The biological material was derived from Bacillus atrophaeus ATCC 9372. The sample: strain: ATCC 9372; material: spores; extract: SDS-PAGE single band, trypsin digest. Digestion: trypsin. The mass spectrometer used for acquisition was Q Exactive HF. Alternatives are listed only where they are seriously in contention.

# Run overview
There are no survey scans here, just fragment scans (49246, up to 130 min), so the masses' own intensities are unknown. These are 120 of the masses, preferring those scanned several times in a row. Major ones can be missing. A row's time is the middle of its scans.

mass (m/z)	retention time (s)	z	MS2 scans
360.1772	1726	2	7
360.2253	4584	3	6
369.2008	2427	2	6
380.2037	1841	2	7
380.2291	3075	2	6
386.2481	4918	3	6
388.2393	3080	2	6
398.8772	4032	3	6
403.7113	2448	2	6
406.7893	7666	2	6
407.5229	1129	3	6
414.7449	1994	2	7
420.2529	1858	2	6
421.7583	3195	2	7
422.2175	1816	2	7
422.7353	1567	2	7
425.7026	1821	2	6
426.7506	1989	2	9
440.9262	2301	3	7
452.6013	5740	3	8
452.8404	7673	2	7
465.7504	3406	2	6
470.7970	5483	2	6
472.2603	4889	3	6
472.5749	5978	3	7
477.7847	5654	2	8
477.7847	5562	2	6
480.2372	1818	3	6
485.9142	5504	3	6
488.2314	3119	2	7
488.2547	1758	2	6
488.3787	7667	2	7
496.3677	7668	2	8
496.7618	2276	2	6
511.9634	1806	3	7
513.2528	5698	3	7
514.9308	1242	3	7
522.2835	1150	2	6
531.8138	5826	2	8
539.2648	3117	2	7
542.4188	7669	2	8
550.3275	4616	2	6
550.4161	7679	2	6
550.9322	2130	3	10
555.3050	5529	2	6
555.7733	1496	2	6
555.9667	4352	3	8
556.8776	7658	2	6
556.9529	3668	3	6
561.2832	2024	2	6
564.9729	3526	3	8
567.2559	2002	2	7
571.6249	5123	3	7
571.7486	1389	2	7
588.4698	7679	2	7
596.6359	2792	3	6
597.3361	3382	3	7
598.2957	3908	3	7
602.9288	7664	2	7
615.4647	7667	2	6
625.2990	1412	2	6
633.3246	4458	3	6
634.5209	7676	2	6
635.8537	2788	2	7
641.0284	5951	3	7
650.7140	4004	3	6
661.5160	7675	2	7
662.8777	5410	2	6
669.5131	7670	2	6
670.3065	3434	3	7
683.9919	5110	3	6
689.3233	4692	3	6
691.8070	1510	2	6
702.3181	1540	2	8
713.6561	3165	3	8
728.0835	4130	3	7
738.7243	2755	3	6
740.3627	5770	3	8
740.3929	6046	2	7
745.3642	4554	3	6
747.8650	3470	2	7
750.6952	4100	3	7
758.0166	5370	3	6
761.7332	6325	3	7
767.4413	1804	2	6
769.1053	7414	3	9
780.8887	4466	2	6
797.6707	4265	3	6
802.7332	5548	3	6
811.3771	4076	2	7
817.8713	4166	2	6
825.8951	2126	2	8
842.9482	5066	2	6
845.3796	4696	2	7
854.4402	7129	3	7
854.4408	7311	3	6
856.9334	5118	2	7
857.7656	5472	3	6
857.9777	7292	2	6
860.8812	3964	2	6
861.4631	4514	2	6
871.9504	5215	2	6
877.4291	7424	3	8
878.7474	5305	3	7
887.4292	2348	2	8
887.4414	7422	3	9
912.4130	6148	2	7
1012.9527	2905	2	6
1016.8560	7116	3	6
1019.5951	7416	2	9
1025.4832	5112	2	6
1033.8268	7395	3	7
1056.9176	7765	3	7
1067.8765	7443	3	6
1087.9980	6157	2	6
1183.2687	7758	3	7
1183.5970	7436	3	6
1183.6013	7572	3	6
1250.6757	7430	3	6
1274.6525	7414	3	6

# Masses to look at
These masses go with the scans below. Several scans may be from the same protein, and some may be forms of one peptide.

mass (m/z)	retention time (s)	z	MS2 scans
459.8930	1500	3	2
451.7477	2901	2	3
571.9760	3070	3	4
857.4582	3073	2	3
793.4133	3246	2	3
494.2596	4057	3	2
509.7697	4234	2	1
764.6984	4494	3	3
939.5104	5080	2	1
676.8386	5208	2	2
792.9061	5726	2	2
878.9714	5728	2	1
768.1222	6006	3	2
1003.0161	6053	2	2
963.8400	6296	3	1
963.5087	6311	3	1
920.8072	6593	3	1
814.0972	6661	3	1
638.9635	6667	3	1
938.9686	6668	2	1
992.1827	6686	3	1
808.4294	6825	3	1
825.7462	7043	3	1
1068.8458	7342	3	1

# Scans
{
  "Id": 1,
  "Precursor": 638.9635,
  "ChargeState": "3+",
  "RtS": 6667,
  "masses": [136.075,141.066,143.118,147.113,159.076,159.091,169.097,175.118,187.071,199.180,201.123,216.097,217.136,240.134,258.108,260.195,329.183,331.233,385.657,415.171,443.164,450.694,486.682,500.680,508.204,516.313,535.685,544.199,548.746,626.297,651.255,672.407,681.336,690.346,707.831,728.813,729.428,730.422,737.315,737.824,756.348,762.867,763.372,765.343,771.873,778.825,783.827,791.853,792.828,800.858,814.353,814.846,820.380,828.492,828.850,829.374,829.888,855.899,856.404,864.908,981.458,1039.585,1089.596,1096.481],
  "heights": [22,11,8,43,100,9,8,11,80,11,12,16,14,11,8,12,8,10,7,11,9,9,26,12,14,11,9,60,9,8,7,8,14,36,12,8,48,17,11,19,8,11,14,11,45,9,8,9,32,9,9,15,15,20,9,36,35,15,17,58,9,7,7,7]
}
Fragment matches: 147.113: y1 +K | 260.195: y2 +I | 331.233: y3 +A | 516.313: y5 +GQ | 672.407: y7 +GV | 729.428: y8 +G | 828.492: y9 +V | 981.458: y10 +D(ca) | 1096.481: y11 +D | 548.746: y11^2 | 690.346: y14^2 +GLI | 771.873: y15^2 +Y | 864.908: y17^2 +AD | 187.071: b2 +DA | 258.108: b3 +A | 681.336: y14-H2O^2 | 762.867: y15-H2O^2 | 763.372: y15-NH3^2 | 820.380: y16-H2O^2 | 855.899: y17-H2O^2 | 856.404: y17-NH3^2 | 159.076: a2 | 136.075: imm Y
Putative IDs:
* DAADYGLIDDVGGVGQAIK, carrying a calcium ion in place of two protons (+37.947 Da) at an undetermined site, probability 90%

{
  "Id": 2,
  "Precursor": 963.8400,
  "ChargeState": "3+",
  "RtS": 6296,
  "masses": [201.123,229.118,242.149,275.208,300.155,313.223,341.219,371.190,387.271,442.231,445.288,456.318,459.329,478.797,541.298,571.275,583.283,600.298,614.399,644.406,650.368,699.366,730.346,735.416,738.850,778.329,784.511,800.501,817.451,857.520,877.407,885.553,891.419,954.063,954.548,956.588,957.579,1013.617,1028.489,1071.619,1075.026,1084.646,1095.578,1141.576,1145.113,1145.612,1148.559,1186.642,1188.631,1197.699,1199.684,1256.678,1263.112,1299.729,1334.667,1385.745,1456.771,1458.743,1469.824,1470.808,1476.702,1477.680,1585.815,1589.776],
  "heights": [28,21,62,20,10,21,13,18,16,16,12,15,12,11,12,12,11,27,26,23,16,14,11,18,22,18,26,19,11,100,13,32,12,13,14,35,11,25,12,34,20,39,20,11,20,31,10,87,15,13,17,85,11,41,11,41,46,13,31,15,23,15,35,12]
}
Fragment matches: 275.208: y2 +KK | 459.329: y4 +AI | 644.406: y6 +GQ | 800.501: y8 +GV | 857.520: y9 +G | 956.588: y10 +V | 478.797: y10^2 | 1071.619: y11 +D | 1186.642: y12 +D | 1299.729: y13 +I | 650.368: y13^2 | 1469.824: y15 +GL | 735.416: y15^2 | 1095.578: y22^2 | 1145.113: y23^2 +V | 229.118: b2 +DI | 600.298: b6 | 699.366: b7 +V | 1141.576: b12 | 1476.702: b15 +DYG | 738.850: b15^2 | 1589.776: b16 +L | 730.346: b15-NH3^2 | 201.123: a2 | 313.223: internal AIK | 1145.612: y23^2 isotope
Putative IDs:
* DIGTNVVGKDAADYGLIDDVGGVGQAIKK isolated at M+1, probability 99%

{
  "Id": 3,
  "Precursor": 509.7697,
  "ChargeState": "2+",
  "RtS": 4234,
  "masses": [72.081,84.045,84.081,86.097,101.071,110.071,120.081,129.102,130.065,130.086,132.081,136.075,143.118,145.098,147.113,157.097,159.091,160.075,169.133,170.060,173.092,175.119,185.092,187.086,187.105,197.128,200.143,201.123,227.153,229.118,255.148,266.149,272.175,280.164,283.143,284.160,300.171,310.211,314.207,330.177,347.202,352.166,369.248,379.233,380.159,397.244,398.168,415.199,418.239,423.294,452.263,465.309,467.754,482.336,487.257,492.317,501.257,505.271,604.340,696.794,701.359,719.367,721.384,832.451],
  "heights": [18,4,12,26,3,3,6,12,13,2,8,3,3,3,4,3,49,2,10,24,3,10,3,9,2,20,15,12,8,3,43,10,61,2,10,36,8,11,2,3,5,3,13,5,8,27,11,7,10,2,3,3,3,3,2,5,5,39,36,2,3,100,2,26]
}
Fragment matches: 175.119: y1 +R | 347.202: y3 +TA | 418.239: y4 +A | 505.271: y5 +S | 604.340: y6 +V | 719.367: y7 +D | 832.451: y8 +L | 300.171: b2 +WL | 415.199: b3 +D | 330.177: y3-NH3 | 487.257: y5-H2O | 701.359: y7-H2O | 272.175: a2 | 501.257: precursor-NH3^2 | 145.098: internal AT-CO | 173.092: internal AT | 187.105: internal VS | 201.123: internal LD-CO | 229.118: internal LD | 72.081: imm V | 86.097: imm L/I | 159.091: imm W
Putative IDs:
* WLDVSATAR, probability 99%

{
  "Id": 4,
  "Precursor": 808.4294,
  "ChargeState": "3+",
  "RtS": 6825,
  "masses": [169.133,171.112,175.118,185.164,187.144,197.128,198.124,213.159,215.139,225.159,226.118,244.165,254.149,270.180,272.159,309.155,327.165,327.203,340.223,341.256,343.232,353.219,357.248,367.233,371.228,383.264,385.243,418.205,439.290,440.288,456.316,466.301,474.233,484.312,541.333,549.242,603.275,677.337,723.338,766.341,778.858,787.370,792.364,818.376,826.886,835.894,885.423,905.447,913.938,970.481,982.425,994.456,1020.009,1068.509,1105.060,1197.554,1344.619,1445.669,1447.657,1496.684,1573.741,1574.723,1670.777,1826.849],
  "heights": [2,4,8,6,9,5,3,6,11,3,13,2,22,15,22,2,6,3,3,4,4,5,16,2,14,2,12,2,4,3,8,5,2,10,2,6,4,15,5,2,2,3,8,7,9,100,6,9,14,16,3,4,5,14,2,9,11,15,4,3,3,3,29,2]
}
Fragment matches: 175.118: y1 +R | 418.205: y3 +QD | 549.242: y4 +M | 677.337: y5 +K | 792.364: y6 +D | 905.447: y7 +L | 1068.509: y8 +Y | 1197.554: y9 +E | 1344.619: y10 +F | 1445.669: y11 +T | 723.338: y11^2 | 787.370: y12^2 +Q | 1670.777: y13 +P | 835.894: y13^2 | 885.423: y14^2 +V | 913.938: y15^2 +G | 970.481: y16^2 +I | 1020.009: y17^2 +V | 1105.060: y19^2 +GL | 215.139: b2 +LT | 272.159: b3 +G | 385.243: b4 +L | 484.312: b5 +V | 778.858: y12-NH3^2 | 826.886: y13-H2O^2 | 197.128: b2-H2O | 254.149: b3-H2O | 367.233: b4-H2O | 466.301: b5-H2O | 187.144: a2 | 244.165: a3 | 357.248: a4 | 456.316: a5 | 171.112: internal GL | 185.164: internal LV-CO | 198.124: internal PQ-CO | 213.159: internal LV | 226.118: internal PQ | 270.180: internal GLV | 309.155: internal PQT-H2O | 327.165: internal PQT | 371.228: internal TGLV | 383.264: internal GLVI | 474.233: internal PQTF | 603.275: internal PQTFE | 766.341: internal PQTFEY
Putative IDs:
* LTGLVIGVPQTFEYLDKMQDR, probability 99%

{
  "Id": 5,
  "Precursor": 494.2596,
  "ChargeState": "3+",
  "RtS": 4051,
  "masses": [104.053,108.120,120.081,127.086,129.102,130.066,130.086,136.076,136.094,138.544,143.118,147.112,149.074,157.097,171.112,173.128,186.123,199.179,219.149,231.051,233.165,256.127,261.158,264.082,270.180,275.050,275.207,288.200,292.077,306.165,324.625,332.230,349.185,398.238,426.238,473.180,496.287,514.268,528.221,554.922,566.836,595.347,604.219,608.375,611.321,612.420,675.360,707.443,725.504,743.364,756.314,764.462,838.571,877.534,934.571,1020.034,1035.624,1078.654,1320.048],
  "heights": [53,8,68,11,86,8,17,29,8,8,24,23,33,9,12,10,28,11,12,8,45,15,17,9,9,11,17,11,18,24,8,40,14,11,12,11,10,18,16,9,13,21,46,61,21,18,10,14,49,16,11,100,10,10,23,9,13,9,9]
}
Fragment matches: 147.112: y1 +K | 275.207: y2 +K | 332.230: y3 +G | 608.375: y5 +LY | 707.443: y6 +V | 764.462: y7 +G | 877.534: y8 +I | 934.571: y9 +G | 1035.624: y10 +T | 566.836: y11^2 +P | 595.347: y12^2 +G | 675.360: y13^2 +C(cam) | 292.077: b2 +MC(cam) | 604.219: b6 | 129.102: y1-H2O | 130.086: y1-NH3 | 756.314: b8-H2O | 264.082: a2 | 143.118: internal GI-CO | 157.097: internal GV | 171.112: internal GI | 186.123: internal GK | 256.127: internal GPT | 270.180: internal IGV | 349.185: internal YGK | 104.053: imm M | 136.076: imm Y
Putative IDs:
* MC(cam)GPTGIGVLYGKK, probability 99%

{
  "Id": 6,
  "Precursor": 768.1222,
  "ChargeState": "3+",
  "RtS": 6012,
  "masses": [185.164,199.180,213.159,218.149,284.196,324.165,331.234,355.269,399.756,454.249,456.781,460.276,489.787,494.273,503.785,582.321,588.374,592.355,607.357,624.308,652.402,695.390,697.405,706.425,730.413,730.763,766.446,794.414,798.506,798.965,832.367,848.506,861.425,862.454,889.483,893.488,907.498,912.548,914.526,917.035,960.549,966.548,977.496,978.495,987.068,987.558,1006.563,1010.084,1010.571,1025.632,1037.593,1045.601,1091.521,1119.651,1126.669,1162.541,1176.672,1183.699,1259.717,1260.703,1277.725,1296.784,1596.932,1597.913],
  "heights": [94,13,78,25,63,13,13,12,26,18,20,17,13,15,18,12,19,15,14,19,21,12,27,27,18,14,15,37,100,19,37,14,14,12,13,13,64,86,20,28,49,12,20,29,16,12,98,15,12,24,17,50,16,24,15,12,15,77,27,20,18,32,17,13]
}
Fragment matches: 218.149: y2 +AK | 331.234: y3 +I | 460.276: y4 +E | 588.374: y5 +K | 798.506: y7 +PI | 399.756: y7^2 | 912.548: y8 +N | 456.781: y8^2 | 1025.632: y9 +I | 1126.669: y10 +T | 1183.699: y11 +G | 592.355: y11^2 | 1296.784: y12 +L | 1596.932: y15 +SNV | 798.965: y15^2 | 848.506: y16^2 +V | 917.035: y17^2 +H | 960.549: y18^2 +S | 1010.084: y19^2 +V | 1045.601: y20^2 +A | 697.405: y20^3 | 213.159: b2 +IV | 284.196: b3 +A | 607.357: b6 +VSH | 706.425: b7 +V | 907.498: b9 +SN | 454.249: b9^2 | 1006.563: b10 +V | 503.785: b10^2 | 1119.651: b11 +L | 1176.672: b12 +G | 1277.725: b13 +T | 889.483: b9-H2O | 1259.717: b13-H2O | 1260.703: b13-NH3 | 185.164: a2 | 324.165: internal VSH | 652.402: internal PIKEIA
Putative IDs:
* IVAVSHVSNVLGTINPIKEIAK, probability 99%

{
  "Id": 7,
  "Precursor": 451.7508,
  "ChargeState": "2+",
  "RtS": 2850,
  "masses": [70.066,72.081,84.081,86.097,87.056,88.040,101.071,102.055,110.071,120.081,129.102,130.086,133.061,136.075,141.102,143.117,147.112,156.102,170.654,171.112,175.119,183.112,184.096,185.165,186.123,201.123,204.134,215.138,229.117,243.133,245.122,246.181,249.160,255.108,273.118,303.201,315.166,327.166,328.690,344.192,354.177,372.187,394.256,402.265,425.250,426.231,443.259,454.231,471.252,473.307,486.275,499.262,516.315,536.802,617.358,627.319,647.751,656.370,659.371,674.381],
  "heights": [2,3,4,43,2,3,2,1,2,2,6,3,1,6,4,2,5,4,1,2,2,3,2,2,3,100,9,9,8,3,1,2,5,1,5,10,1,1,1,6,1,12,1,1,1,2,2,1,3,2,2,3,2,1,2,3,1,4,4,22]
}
Fragment matches: 147.112: y1 +K | 204.134: y2 +G | 303.201: y3 +V | 402.265: y4 +V | 516.315: y5 +N | 617.358: y6 +T | 674.381: y7 +G | 229.117: b2 +DI | 129.102: y1-H2O | 130.086: y1-NH3 | 186.123: y2-H2O | 656.370: y7-H2O | 328.690: y7-H2O^2 | 88.040: a1 | 201.123: a2 | 143.117: internal IG-CO | 171.112: internal IG | 255.108: internal GTN-H2O | 273.118: internal GTN | 315.166: internal TNV | 372.187: internal GTNV | 72.081: imm V | 84.081: imm K-NH3 | 86.097: imm L/I | 87.056: imm N
Putative IDs:
* DIGTNVVGK, probability 99%

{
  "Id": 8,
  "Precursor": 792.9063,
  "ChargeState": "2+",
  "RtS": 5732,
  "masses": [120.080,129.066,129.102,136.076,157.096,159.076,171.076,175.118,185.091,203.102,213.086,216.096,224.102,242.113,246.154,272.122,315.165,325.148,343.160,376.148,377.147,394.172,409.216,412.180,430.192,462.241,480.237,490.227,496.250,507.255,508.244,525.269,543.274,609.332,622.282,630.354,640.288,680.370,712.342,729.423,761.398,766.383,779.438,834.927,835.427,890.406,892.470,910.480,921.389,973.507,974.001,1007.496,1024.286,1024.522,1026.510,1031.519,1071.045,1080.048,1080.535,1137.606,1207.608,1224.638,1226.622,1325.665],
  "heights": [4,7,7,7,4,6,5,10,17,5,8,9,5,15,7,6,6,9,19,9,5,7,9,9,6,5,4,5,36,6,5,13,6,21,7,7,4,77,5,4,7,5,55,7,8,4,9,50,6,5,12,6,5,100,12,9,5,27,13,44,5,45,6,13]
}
Fragment matches: 175.118: y1 +R | 246.154: y2 +A | 409.216: y3 +Y | 496.250: y4 +S | 609.332: y5 +L | 680.370: y6 +A | 779.438: y7 +V | 910.480: y8 +M | 1024.522: y9 +N | 1137.606: y10 +L | 1224.638: y11 +S | 1325.665: y12 +T | 159.076: b2 +GT | 892.470: y8-H2O | 1007.496: y9-NH3 | 1207.608: y11-NH3 | 242.113: b3-H2O | 343.160: b4-H2O | 430.192: b5-H2O | 543.274: b6-H2O | 185.091: internal TT-H2O | 203.102: internal TT | 315.165: internal SLN | 136.076: imm Y
Putative IDs:
* GTTTSLNMVALSYAR, probability 99%

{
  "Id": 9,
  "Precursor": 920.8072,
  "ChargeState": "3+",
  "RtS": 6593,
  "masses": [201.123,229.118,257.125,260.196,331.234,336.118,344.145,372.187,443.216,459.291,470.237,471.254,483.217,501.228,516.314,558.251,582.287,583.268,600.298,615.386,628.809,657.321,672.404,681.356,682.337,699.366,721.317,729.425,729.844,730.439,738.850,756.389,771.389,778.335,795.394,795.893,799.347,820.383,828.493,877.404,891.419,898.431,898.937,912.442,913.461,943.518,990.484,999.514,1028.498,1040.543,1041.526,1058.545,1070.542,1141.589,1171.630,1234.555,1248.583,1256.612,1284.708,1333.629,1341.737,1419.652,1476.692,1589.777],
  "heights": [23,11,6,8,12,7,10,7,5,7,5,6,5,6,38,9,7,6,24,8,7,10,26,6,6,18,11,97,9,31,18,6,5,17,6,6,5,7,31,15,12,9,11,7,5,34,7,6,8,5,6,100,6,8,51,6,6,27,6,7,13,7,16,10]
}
Against scan 1, this peptide measures about 845.53 Da heavier. Recurring here: that scan's y2, y3, y5, y7, y8 and y9.
Fragment matches: 260.196: y2 +IK | 331.234: y3 +A | 459.291: y4 +Q | 516.314: y5 +G | 615.386: y6 +V | 672.404: y7 +G | 729.425: y8 +G | 828.493: y9 +V | 943.518: y10 +D | 1058.545: y11 +D | 1171.630: y12 +I | 1284.708: y13 +L | 1341.737: y14 +G | 229.118: b2 +DI | 501.228: b5 +GTN | 600.298: b6 +V | 699.366: b7 +V | 756.389: b8 +G | 999.514: b10 +KD | 1070.542: b11 +A | 1141.589: b12 +A | 1256.612: b13 +D | 628.809: b13^2 | 1476.692: b15 +YG | 738.850: b15^2 | 1589.777: b16 +L | 795.394: b16^2 | 1040.543: y11-H2O | 1041.526: y11-NH3 | 483.217: b5-H2O | 582.287: b6-H2O | 583.268: b6-NH3 | 681.356: b7-H2O | 682.337: b7-NH3 | 729.844: b15-H2O^2 | 201.123: a2 | 257.125: internal GQA | 336.118: internal DYG | 344.145: internal IDD | 372.187: internal GTNV | 443.216: internal IDDV | 795.893: b16^2 isotope
Putative IDs:
* DIGTNVVGKDAADYGLIDDVGGVGQAIK, probability 99%

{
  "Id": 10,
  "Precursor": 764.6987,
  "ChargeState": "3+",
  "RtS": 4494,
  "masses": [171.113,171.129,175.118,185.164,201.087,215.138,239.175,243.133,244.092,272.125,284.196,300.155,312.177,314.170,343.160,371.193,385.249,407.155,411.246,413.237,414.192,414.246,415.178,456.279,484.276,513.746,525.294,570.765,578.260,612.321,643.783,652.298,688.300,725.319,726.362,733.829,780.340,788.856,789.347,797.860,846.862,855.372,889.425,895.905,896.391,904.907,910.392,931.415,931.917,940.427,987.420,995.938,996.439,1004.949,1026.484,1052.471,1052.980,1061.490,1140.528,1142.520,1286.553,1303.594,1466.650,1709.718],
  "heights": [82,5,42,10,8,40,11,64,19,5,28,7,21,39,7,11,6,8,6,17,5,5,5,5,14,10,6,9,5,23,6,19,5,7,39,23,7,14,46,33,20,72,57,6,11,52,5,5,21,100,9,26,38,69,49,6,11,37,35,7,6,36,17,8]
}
Fragment matches: 175.118: y1 +R | 312.177: y2 +H | 411.246: y3 +V | 525.294: y4 +N | 612.321: y5 +S | 726.362: y6 +N | 889.425: y7 +Y | 1026.484: y8 +H | 513.746: y8^2 | 1140.528: y9 +N | 570.765: y9^2 | 1303.594: y10 +Y | 652.298: y10^2 | 1466.650: y11 +Y | 733.829: y11^2 | 797.860: y12^2 +Q | 855.372: y13^2 +D | 904.907: y14^2 +V | 940.427: y15^2 +A | 1004.949: y16^2 +E | 1061.490: y17^2 +I | 171.113: b2 +AV | 284.196: b3 +I | 413.237: b4 +E | 484.276: b5 +A | 1286.553: y10-NH3 | 643.783: y10-NH3^2 | 725.319: y11-NH3^2 | 788.856: y12-H2O^2 | 789.347: y12-NH3^2 | 846.862: y13-NH3^2 | 895.905: y14-H2O^2 | 896.391: y14-NH3^2 | 931.415: y15-H2O^2 | 931.917: y15-NH3^2 | 995.938: y16-H2O^2 | 996.439: y16-NH3^2 | 1052.980: y17-NH3^2 | 456.279: a5 | 201.087: internal EA | 215.138: internal IE-CO | 243.133: internal IE | 244.092: internal DQ | 300.155: internal EAV | 314.170: internal IEA | 343.160: internal VDQ | 407.155: internal DQY | 415.178: internal EAVD
Putative IDs:
* AVIEAVDQYYNHYNSNVHR, probability 99%

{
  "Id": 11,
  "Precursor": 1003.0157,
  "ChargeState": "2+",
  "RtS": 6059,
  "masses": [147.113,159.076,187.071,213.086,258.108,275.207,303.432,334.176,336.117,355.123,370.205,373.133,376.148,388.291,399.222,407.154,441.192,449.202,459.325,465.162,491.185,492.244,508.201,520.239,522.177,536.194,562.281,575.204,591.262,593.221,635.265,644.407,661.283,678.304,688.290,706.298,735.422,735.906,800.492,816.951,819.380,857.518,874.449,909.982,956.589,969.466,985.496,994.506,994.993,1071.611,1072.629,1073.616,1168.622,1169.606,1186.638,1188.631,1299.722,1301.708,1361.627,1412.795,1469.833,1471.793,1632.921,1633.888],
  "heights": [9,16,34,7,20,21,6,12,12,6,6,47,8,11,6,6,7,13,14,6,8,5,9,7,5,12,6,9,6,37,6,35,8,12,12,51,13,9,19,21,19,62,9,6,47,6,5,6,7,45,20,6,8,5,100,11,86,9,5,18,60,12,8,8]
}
Compared with scan 1, this peptide measures about 90.15 Da heavier. Recurring here: scan 1's b2, b3 and y1. Moved by the same mass, divided by the ion's charge: that scan's y10 to 1071.611 (y11 here), y11 to 1186.638 (y12 here), y14^2 to 735.422 (y15^2 here), y15^2 to 816.951 (y16^2 here), y17^2 to 909.982 (y18^2 here).
Fragment matches: 147.113: y1 +K | 275.207: y2 +K | 388.291: y3 +I | 459.325: y4 +A | 644.407: y6 +GQ | 800.492: y8 +GV | 857.518: y9 +G | 956.589: y10 +V | 1071.611: y11 +D | 1186.638: y12 +D | 1299.722: y13 +I | 1412.795: y14 +L | 1469.833: y15 +G | 735.422: y15^2 | 1632.921: y16 +Y | 816.951: y16^2 | 874.449: y17^2 +D | 909.982: y18^2 +A | 187.071: b2 +DA | 258.108: b3 +A | 373.133: b4 +D | 536.194: b5 +Y | 593.221: b6 +G | 706.298: b7 +L | 819.380: b8 +I | 1361.627: b14 | 1168.622: y12-H2O | 1169.606: y12-NH3 | 355.123: b4-H2O | 575.204: b6-H2O | 688.290: b7-H2O | 159.076: a2 | 508.201: a5 | 678.304: a7 | 994.506: precursor-NH3^2 | 334.176: internal YGL | 336.117: internal DYG | 370.205: internal GQAI | 399.222: internal GLID | 407.154: internal ADYG | 449.202: internal DYGL
Putative IDs:
* DAADYGLIDDVGGVGQAIKK, probability 99%

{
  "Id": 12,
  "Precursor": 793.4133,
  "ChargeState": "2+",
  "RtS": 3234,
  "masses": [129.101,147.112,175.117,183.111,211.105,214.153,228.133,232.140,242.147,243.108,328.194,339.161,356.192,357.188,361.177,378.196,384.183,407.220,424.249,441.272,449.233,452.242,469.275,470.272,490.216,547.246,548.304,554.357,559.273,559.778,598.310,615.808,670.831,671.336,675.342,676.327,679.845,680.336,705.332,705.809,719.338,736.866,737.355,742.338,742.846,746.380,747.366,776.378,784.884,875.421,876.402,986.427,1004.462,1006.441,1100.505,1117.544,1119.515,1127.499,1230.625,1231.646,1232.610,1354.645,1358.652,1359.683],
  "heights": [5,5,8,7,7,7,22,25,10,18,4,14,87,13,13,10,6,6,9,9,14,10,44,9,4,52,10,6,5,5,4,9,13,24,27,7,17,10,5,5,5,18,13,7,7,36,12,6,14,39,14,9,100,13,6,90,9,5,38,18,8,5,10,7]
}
Fragment matches: 175.117: y1 +R | 232.140: y2 +G | 361.177: y3 +E | 490.216: y4 +E | 547.246: y5 +G | 675.342: y6 +K | 746.380: y7 +A | 875.421: y8 +E | 1004.462: y9 +E | 1117.544: y10 +I | 559.273: y10^2 | 1230.625: y11 +L | 615.808: y11^2 | 679.845: y12^2 +Q | 736.866: y13^2 +N | 228.133: b2 +LN | 356.192: b3 +Q | 469.275: b4 +L | 1100.505: y10-NH3 | 670.831: y12-H2O^2 | 671.336: y12-NH3^2 | 211.105: b2-NH3 | 339.161: b3-NH3 | 452.242: b4-NH3 | 328.194: a3 | 214.153: internal QL-CO | 242.147: internal QL | 243.108: internal NQ | 559.778: y10^2 isotope
Putative IDs:
* LNQLIEEAKGEEGR, probability 99%

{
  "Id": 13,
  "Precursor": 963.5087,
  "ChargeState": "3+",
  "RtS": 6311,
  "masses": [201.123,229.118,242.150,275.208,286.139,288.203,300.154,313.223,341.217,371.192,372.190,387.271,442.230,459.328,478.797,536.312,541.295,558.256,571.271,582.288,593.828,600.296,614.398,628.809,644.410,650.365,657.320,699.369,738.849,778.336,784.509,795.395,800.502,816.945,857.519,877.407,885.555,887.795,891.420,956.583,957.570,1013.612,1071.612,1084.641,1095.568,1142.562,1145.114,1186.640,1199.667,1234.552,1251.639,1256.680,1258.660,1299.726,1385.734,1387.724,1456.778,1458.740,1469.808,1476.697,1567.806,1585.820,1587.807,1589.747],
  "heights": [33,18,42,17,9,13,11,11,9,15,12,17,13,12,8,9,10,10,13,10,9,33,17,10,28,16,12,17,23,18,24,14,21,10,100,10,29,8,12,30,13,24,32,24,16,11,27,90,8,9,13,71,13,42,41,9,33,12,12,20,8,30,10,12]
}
Against scan 9, the neutral mass is about 128.10 Da heavier. The peaks in common include scan 9's b2, b6, b7, b13^2, b15, b15^2 and b16^2. Shifted by that mass: that scan's y3 to 459.328 (y4 here), y5 to 644.410 (y6 here), y7 to 800.502 (y8 here), y8 to 857.519 (y9 here), y9 to 956.583 (y10 here).
Fragment matches: 275.208: y2 +KK | 459.328: y4 +AI | 644.410: y6 +GQ | 800.502: y8 +GV | 857.519: y9 +G | 956.583: y10 +V | 478.797: y10^2 | 1071.612: y11 +D | 536.312: y11^2 | 1186.640: y12 +D | 593.828: y12^2 | 1299.726: y13 +I | 650.365: y13^2 | 816.945: y16^2 +YGL | 1095.568: y22^2 | 1145.114: y23^2 +V | 229.118: b2 +DI | 286.139: b3 +G | 600.296: b6 +TNV | 699.369: b7 +V | 628.809: b13^2 | 1476.697: b15 +YG | 738.849: b15^2 | 795.395: b16^2 +L | 582.288: b6-H2O | 1142.562: b24-H2O^2 | 201.123: a2 | 313.223: internal AIK | 372.190: internal GTNV
Putative IDs:
* DIGTNVVGKDAADYGLIDDVGGVGQAIKK, probability 99%
Probably co-isolated: VAAVEAEGDAQTGINIVLR (2+), giving 242.150: b3 | 288.203: y2 | 341.217: b4 | 387.271: y3 | 541.295: b6 | 614.398: y5 | 885.555: y8 | 1013.612: y9 | 1084.641: y10 | 1199.667: y11 | 1385.734: y13 | 1456.778: y14 | 1585.820: y15

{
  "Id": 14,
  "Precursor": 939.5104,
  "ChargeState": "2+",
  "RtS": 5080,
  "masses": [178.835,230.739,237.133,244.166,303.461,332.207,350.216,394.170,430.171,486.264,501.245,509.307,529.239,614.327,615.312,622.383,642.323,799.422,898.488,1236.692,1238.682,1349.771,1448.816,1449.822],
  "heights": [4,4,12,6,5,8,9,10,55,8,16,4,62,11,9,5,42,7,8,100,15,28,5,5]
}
Fragment matches: 244.166: y2 +PK | 486.264: y4 +QN | 615.312: y5 +E | 799.422: y7 +AI | 898.488: y8 +V | 1236.692: y11 +PQI | 1349.771: y12 +I | 430.171: b3 +YEH | 529.239: b4 +V | 642.323: b5 +I | 501.245: a4 | 614.327: a5 | 237.133: internal HV | 350.216: internal HVI | 509.307: internal PQIVA
Putative IDs:
* YEHVIPQIVAIEQNPK, probability 99%

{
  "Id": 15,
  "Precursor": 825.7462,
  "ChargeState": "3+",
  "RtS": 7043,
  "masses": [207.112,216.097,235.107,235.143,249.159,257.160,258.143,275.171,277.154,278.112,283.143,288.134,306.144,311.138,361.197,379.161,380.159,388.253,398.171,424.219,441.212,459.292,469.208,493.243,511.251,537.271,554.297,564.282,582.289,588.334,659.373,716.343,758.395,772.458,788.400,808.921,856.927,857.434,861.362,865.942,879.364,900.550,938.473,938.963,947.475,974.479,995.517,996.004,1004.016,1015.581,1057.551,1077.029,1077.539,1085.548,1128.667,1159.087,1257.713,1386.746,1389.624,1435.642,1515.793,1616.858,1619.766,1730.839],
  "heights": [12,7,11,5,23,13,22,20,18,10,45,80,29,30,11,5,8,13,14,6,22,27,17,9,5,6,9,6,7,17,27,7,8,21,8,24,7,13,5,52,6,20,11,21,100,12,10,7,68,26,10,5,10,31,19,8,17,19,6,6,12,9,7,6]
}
Fragment matches: 275.171: y2 +QK | 388.253: y3 +L | 459.292: y4 +A | 588.334: y5 +E | 659.373: y6 +A | 772.458: y7 +L | 900.550: y8 +K | 1015.581: y9 +D | 1128.667: y10 +I | 1257.713: y11 +E | 1386.746: y12 +E | 1515.793: y13 +E | 758.395: y13^2 | 808.921: y14^2 +T | 865.942: y15^2 +N | 947.475: y16^2 +Y | 1004.016: y17^2 +L | 1085.548: y18^2 +Y | 1159.087: y19^2 +F | 306.144: b3 +ASF | 469.208: b4 +Y | 582.289: b5 +L | 257.160: y2-H2O | 258.143: y2-NH3 | 857.434: y15-NH3^2 | 938.473: y16-H2O^2 | 938.963: y16-NH3^2 | 1077.029: y18-NH3^2 | 288.134: b3-H2O | 564.282: b5-H2O | 441.212: a4 | 554.297: a5 | 207.112: internal SF-CO | 216.097: internal NT | 235.107: internal SF | 249.159: internal YL-CO | 277.154: internal YL | 278.112: internal YN | 283.143: internal FY-CO | 311.138: internal FY | 379.161: internal YNT | 380.159: internal SFY-H2O | 398.171: internal SFY | 511.251: internal SFYL | 1077.539: y18-NH3^2 isotope
Putative IDs:
* ASFYLYNTEEEIDKLAEALQK, probability 99%

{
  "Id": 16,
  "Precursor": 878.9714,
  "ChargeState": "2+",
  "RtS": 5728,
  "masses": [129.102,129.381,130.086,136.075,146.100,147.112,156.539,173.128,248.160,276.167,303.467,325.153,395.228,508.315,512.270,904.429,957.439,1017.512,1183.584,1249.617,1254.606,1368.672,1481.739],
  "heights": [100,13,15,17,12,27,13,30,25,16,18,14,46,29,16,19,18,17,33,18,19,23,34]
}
Fragment matches: 147.112: y1 +K | 248.160: y2 +T | 395.228: y3 +F | 508.315: y4 +I | 1183.584: y10 | 1368.672: y12 +NA | 1481.739: y13 +I | 276.167: b2 +KF | 1249.617: b11 | 129.102: y1-H2O | 130.086: y1-NH3
Putative IDs:
* KFINASSMQEIIFTK, probability 99%

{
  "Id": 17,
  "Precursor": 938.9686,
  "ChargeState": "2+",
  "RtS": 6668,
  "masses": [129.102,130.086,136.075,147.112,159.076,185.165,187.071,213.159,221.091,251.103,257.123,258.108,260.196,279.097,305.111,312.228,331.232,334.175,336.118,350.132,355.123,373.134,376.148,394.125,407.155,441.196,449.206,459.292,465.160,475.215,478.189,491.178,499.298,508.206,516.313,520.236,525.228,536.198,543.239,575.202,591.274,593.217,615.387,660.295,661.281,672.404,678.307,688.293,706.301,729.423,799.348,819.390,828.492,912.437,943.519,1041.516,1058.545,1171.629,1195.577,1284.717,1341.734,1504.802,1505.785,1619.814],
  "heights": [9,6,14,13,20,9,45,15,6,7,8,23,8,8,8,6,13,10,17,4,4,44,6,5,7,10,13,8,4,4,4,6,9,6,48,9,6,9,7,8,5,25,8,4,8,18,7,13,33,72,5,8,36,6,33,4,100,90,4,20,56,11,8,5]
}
Relative to scan 1, this peptide measures about 37.95 Da lighter. Shared peaks include scan 1's b3, y1, y2, y3, y5, y7, y8 and y9. Shifted by that mass: that scan's y10 to 943.519, y11 to 1058.545.
Fragment matches: 147.112: y1 +K | 260.196: y2 +I | 331.232: y3 +A | 459.292: y4 +Q | 516.313: y5 +G | 615.387: y6 +V | 672.404: y7 +G | 729.423: y8 +G | 828.492: y9 +V | 943.519: y10 +D | 1058.545: y11 +D | 1171.629: y12 +I | 1284.717: y13 +L | 1341.734: y14 +G | 1504.802: y15 +Y | 1619.814: y16 +D | 187.071: b2 +DA | 258.108: b3 +A | 373.134: b4 +D | 536.198: b5 +Y | 593.217: b6 +G | 706.301: b7 +L | 819.390: b8 +I | 129.102: y1-H2O | 130.086: y1-NH3 | 1041.516: y11-NH3 | 355.123: b4-H2O | 688.293: b7-H2O | 159.076: a2 | 508.206: a5 | 678.307: a7 | 221.091: internal YG | 251.103: internal DY-CO | 257.123: internal GQA | 279.097: internal DY | 334.175: internal YGL | 336.118: internal DYG | 350.132: internal ADY | 407.155: internal ADYG | 136.075: imm Y
Putative IDs:
* DAADYGLIDDVGGVGQAIK, probability 99%

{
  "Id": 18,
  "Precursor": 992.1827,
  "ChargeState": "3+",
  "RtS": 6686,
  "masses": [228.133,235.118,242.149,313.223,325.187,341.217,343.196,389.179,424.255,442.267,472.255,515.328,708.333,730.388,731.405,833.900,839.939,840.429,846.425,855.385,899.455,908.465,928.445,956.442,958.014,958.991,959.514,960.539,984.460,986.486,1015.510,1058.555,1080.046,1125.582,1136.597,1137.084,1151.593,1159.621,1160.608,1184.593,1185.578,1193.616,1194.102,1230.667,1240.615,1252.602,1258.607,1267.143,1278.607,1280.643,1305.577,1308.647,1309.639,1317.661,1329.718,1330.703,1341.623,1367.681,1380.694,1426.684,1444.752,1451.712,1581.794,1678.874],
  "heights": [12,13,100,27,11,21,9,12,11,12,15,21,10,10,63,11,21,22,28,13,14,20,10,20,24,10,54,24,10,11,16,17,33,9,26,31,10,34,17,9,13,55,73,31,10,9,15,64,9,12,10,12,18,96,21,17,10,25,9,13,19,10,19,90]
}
Fragment matches: 515.328: y5 | 731.405: y7 +SE | 846.425: y8 +D | 959.514: y9 +L | 1230.667: y12 +ATV | 1329.718: y13 +V | 1444.752: y14 +D | 1581.794: y15 +H | 1678.874: y16 +P | 839.939: y16^2 | 958.014: y18^2 +VH | 1015.510: y19^2 +D | 1080.046: y20^2 +E | 1136.597: y21^2 +L | 1193.616: y22^2 +N | 1267.143: y23^2 +F | 1317.661: y24^2 +T | 242.149: b3 +AGL | 341.217: b4 +V | 442.267: b5 +T | 1159.621: b11 | 908.465: b17^2 | 958.991: b18^2 +T | 1184.593: y22-H2O^2 | 1258.607: y23-NH3^2 | 1308.647: y24-H2O^2 | 424.255: b5-H2O | 899.455: b17-H2O^2 | 313.223: a4 | 986.486: precursor-NH3^3 | 228.133: internal NL | 235.118: internal HP
Putative IDs:
* AGLVTFNLEDVHPHDVATVLDSEGIAVR, probability 99%

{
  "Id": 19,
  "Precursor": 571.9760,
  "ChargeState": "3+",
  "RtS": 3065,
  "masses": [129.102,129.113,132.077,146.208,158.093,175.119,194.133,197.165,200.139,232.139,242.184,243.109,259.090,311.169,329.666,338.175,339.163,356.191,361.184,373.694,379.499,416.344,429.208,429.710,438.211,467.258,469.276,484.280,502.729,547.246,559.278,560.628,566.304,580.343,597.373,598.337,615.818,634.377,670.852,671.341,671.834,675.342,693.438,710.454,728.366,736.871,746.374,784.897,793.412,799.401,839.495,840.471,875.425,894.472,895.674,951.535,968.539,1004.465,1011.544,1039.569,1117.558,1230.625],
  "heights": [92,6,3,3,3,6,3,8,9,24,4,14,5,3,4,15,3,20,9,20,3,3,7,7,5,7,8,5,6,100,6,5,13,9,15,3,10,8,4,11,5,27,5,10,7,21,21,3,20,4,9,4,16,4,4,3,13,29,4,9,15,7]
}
Relative to scan 12, the neutral mass is about 128.09 Da heavier. Shared peaks include that scan's y7, y8, y9, y10, y10^2, y11, y11^2 and y13^2. Shifted by that mass: that scan's b3 to 484.280 (b4 here), b4 to 597.373 (b5 here).
Fragment matches: 175.119: y1 +R | 232.139: y2 +G | 361.184: y3 +E | 547.246: y5 +GE | 675.342: y6 +K | 338.175: y6^2 | 746.374: y7 +A | 373.694: y7^2 | 875.425: y8 +E | 438.211: y8^2 | 1004.465: y9 +E | 502.729: y9^2 | 1117.558: y10 +I | 559.278: y10^2 | 1230.625: y11 +L | 615.818: y11^2 | 736.871: y13^2 +NQ | 793.412: y14^2 +L | 242.184: b2 +KL | 484.280: b4 +NQ | 597.373: b5 +L | 710.454: b6 +I | 839.495: b7 +E | 968.539: b8 +E | 1039.569: b9 +A | 158.093: y1-NH3 | 329.666: y6-NH3^2 | 728.366: y7-H2O | 429.208: y8-H2O^2 | 670.852: y12-H2O^2 | 671.341: y12-NH3^2 | 784.897: y14-NH3^2 | 467.258: b4-NH3 | 580.343: b5-NH3 | 693.438: b6-NH3 | 566.304: precursor-NH3^3 | 200.139: internal AK | 243.109: internal NQ | 259.090: internal EE | 356.191: internal LNQ | 469.276: internal LNQL | 129.113: imm R | 429.710: y8-H2O^2 isotope
Putative IDs:
* KLNQLIEEAKGEEGR, probability 99%

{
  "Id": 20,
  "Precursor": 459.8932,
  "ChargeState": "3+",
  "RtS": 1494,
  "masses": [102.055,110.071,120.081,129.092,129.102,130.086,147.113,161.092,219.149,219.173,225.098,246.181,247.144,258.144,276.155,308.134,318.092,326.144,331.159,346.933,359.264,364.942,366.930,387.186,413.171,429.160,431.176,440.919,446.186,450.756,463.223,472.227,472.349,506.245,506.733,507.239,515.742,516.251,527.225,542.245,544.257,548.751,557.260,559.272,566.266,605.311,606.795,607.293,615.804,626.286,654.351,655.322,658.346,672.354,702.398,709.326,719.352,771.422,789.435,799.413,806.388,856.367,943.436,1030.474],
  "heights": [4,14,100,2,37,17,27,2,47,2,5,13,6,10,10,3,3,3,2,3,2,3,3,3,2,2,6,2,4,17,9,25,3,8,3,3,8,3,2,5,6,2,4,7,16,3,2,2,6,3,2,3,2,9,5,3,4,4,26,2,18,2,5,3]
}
Fragment matches: 147.113: y1 +K | 276.155: y2 +E | 506.245: y4 +TE | 605.311: y5 +V | 719.352: y6 +N | 806.388: y7 +S | 472.227: y8^2 +H | 1030.474: y9 +S | 515.742: y9^2 | 566.266: y10^2 +T | 615.804: y11^2 +V | 247.144: b2 +FV | 387.186: b7^2 | 129.102: y1-H2O | 130.086: y1-NH3 | 258.144: y2-H2O | 463.223: y8-H2O^2 | 506.733: y9-H2O^2 | 557.260: y10-H2O^2 | 606.795: y11-H2O^2 | 607.293: y11-NH3^2 | 219.149: a2 | 225.098: internal SH | 308.134: internal TSH-H2O | 326.144: internal TSH | 102.055: imm E | 110.071: imm H | 120.081: imm F | 507.239: y9-H2O^2 isotope
Putative IDs:
* FVTSHSNVTEEK, probability 99%
Probably co-isolated: KSDDIIVK (2+), giving 246.181: y2 | 331.159: b3 | 359.264: y3 | 446.186: b4 | 472.349: y4 | 559.272: b5 | 672.354: b6 | 702.398: y6 | 771.422: b7 | 789.435: y7

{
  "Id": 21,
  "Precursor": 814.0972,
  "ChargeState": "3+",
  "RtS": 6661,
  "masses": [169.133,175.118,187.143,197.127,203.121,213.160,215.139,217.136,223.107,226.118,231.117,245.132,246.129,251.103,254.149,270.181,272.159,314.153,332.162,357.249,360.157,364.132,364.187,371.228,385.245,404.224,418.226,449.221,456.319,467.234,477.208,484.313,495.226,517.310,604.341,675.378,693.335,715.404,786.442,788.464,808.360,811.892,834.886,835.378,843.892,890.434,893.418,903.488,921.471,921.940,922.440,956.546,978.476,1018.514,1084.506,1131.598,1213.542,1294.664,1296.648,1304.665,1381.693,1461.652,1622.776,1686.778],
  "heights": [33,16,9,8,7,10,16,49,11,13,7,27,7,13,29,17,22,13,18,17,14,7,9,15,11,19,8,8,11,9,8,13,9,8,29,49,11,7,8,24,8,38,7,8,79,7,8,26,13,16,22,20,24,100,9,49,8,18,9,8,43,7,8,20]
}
Fragment matches: 175.118: y1 +R | 693.335: y5 | 808.360: y6 +D | 1084.506: y8 +YL | 1213.542: y9 +E | 1461.652: y11 +TF | 1686.778: y13 +PQ | 843.892: y13^2 | 893.418: y14^2 +V | 921.940: y15^2 +G | 978.476: y16^2 +I | 215.139: b2 +LT | 272.159: b3 +G | 385.245: b4 +L | 484.313: b5 +V | 1622.776: y13-CH4SO | 811.892: y13-CH4SO^2 | 834.886: y13-H2O^2 | 835.378: y13-NH3^2 | 197.127: b2-H2O | 254.149: b3-H2O | 187.143: a2 | 357.249: a4 | 456.319: a5 | 270.181: internal GLV | 371.228: internal TGLV | 922.440: y15^2 isotope
Putative IDs:
* LTGLVIGVPQTFEYLDKM(ox)QDR isolated at M+1, probability 90%

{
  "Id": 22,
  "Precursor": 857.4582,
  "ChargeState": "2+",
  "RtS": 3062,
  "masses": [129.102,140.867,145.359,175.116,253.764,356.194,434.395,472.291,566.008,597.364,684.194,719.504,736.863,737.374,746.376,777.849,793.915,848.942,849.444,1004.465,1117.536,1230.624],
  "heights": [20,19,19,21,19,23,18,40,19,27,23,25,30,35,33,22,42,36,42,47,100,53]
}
Same neutral mass as scan 19, at another charge and at about the same time. The peaks in common include scan 19's b5, y1, y7, y9, y10, y11 and y13^2.
Fragment matches: 175.116: y1 +R | 746.376: y7 | 1004.465: y9 +EE | 1117.536: y10 +I | 1230.624: y11 +L | 736.863: y13^2 +NQ | 597.364: b5 | 848.942: precursor-NH3^2 | 849.444: precursor-NH3^2 isotope
Putative IDs:
* KLNQLIEEAKGEEGR, probability 90%

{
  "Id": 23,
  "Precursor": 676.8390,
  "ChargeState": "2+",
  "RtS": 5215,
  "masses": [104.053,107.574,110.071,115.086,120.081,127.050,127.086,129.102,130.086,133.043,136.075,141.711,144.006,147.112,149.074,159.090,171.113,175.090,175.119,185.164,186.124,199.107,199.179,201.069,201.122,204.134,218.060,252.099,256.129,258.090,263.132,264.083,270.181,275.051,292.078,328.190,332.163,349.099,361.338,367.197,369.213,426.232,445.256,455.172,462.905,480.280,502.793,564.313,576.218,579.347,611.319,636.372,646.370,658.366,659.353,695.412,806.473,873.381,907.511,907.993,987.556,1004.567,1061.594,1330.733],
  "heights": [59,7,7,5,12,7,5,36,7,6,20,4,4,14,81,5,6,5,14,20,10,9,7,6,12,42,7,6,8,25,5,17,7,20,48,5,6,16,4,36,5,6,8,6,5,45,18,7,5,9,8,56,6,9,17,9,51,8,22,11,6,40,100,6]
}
Relative to scan 5, the neutral mass is about 128.09 Da lighter. Recurring here: scan 5's b2 and y1. Moved by the same mass: that scan's y3 to 204.134 (y2 here), y5 to 480.280 (y4 here), y6 to 579.347 (y5 here), y7 to 636.372 (y6 here), y9 to 806.473 (y8 here).
Fragment matches: 147.112: y1 +K | 204.134: y2 +G | 367.197: y3 +Y | 480.280: y4 +L | 579.347: y5 +V | 636.372: y6 +G | 806.473: y8 +GI | 907.511: y9 +T | 1004.567: y10 +P | 502.793: y10^2 | 1061.594: y11 +G | 611.319: y12^2 +C(cam) | 292.078: b2 +MC(cam) | 349.099: b3 +G | 129.102: y1-H2O | 130.086: y1-NH3 | 186.124: y2-H2O | 445.256: y9-H2O^2 | 987.556: y10-NH3 | 264.083: a2 | 171.113: internal GI | 199.107: internal PT | 218.060: internal C(cam)G | 256.129: internal GPT | 270.181: internal IGV | 369.213: internal PTGI | 426.232: internal PTGIG | 104.053: imm M | 133.043: imm C(cam) | 136.075: imm Y
Putative IDs:
* MC(cam)GPTGIGVLYGK, probability 99%

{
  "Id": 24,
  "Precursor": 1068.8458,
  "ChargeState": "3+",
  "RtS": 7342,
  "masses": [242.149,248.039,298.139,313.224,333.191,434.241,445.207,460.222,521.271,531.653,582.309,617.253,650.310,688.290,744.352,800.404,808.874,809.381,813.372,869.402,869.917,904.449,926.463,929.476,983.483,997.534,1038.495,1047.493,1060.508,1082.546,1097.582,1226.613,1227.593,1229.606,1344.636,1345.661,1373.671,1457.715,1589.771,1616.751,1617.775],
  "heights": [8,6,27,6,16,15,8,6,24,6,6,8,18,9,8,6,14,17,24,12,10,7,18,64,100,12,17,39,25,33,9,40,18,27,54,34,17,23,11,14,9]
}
Fragment matches: 333.191: y2 +WK | 434.241: y3 +T | 521.271: y4 +S | 650.310: y5 +E | 813.372: y6 +Y | 926.463: y7 +L | 983.483: y8 +G | 1082.546: y9 +V | 1229.606: y10 +F | 1344.636: y11 +D | 1457.715: y12 +I | 313.224: b3 +KAL | 929.476: b8 | 1097.582: b10 +PA | 1226.613: b11 +E | 1373.671: b12 +F | 744.352: b14^2 +GG | 1616.751: b15 +E | 808.874: b15^2 | 298.139: internal EPA | 445.207: internal PAEF | 809.381: b15^2 isotope
Putative IDs:
* KALLENMEPAEFGGEMIDFVGLYESTWK, probability 99%

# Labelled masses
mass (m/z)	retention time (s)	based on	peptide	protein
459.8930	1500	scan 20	FVTSHSNVTEEK	TepA (A0ABM5LWH2)
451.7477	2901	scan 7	DIGTNVVGK	TepA (A0ABM5LWH2)
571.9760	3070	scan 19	KLNQLIEEAKGEEGR	TepA (A0ABM5LWH2)
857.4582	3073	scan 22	KLNQLIEEAKGEEGR	TepA (A0ABM5LWH2)
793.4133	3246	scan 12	LNQLIEEAKGEEGR	TepA (A0ABM5LWH2)
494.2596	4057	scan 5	MC(cam)GPTGIGVLYGKK	Cysteine desulfurase (A0ABM5M154)
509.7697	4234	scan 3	WLDVSATAR	Cysteine desulfurase (A0ABM5M154)
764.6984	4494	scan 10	AVIEAVDQYYNHYNSNVHR	Cysteine desulfurase (A0ABM5M154)
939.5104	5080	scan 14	YEHVIPQIVAIEQNPK	TepA (A0ABM5LWH2)
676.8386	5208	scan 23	MC(cam)GPTGIGVLYGK	Cysteine desulfurase (A0ABM5M154)
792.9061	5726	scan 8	GTTTSLNMVALSYAR	Cysteine desulfurase (A0ABM5M154)
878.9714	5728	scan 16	KFINASSMQEIIFTK	Cysteine desulfurase (A0ABM5M154)
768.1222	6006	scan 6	IVAVSHVSNVLGTINPIKEIAK	Cysteine desulfurase (A0ABM5M154)
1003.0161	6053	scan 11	DAADYGLIDDVGGVGQAIKK	TepA (A0ABM5LWH2)
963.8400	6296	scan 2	DIGTNVVGKDAADYGLIDDVGGVGQAIKK isolated at M+1	TepA (A0ABM5LWH2)
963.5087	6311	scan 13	DIGTNVVGKDAADYGLIDDVGGVGQAIKK	TepA (A0ABM5LWH2)
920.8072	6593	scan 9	DIGTNVVGKDAADYGLIDDVGGVGQAIK	TepA (A0ABM5LWH2)
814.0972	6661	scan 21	LTGLVIGVPQTFEYLDKM(ox)QDR isolated at M+1	TepA (A0ABM5LWH2)
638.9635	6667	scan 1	DAADYGLIDDVGGVGQAIK and a calcium ion in place of two protons (+37.947 Da), position not fixed by the fragments	TepA (A0ABM5LWH2)
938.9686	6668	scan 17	DAADYGLIDDVGGVGQAIK	TepA (A0ABM5LWH2)
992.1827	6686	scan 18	AGLVTFNLEDVHPHDVATVLDSEGIAVR	Cysteine desulfurase (A0ABM5M154)
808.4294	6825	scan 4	LTGLVIGVPQTFEYLDKMQDR	TepA (A0ABM5LWH2)
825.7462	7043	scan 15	ASFYLYNTEEEIDKLAEALQK	Cysteine desulfurase (A0ABM5M154)
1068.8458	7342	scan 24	KALLENMEPAEFGGEMIDFVGLYESTWK	Cysteine desulfurase (A0ABM5M154)

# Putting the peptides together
- Scans 1, 2, 4, 7, 9, 11, 12, 13, 14, 17, 19, 20, 21 and 22: 10 peptides of TepA (BATR1942_06200, A0ABM5LWH2). These scans cover residues 67-82, 151-171, 175-186 and 200-242 of its 245 residues.
- Scans 3, 5, 6, 8, 10, 15, 16, 18, 23 and 24: 10 peptides of Cysteine desulfurase (BATR1942_14260, A0ABM5M154). These scans cover residues 36-54, 76-105, 165-186, 225-265, 329-356 and 368-397 of its 406 residues.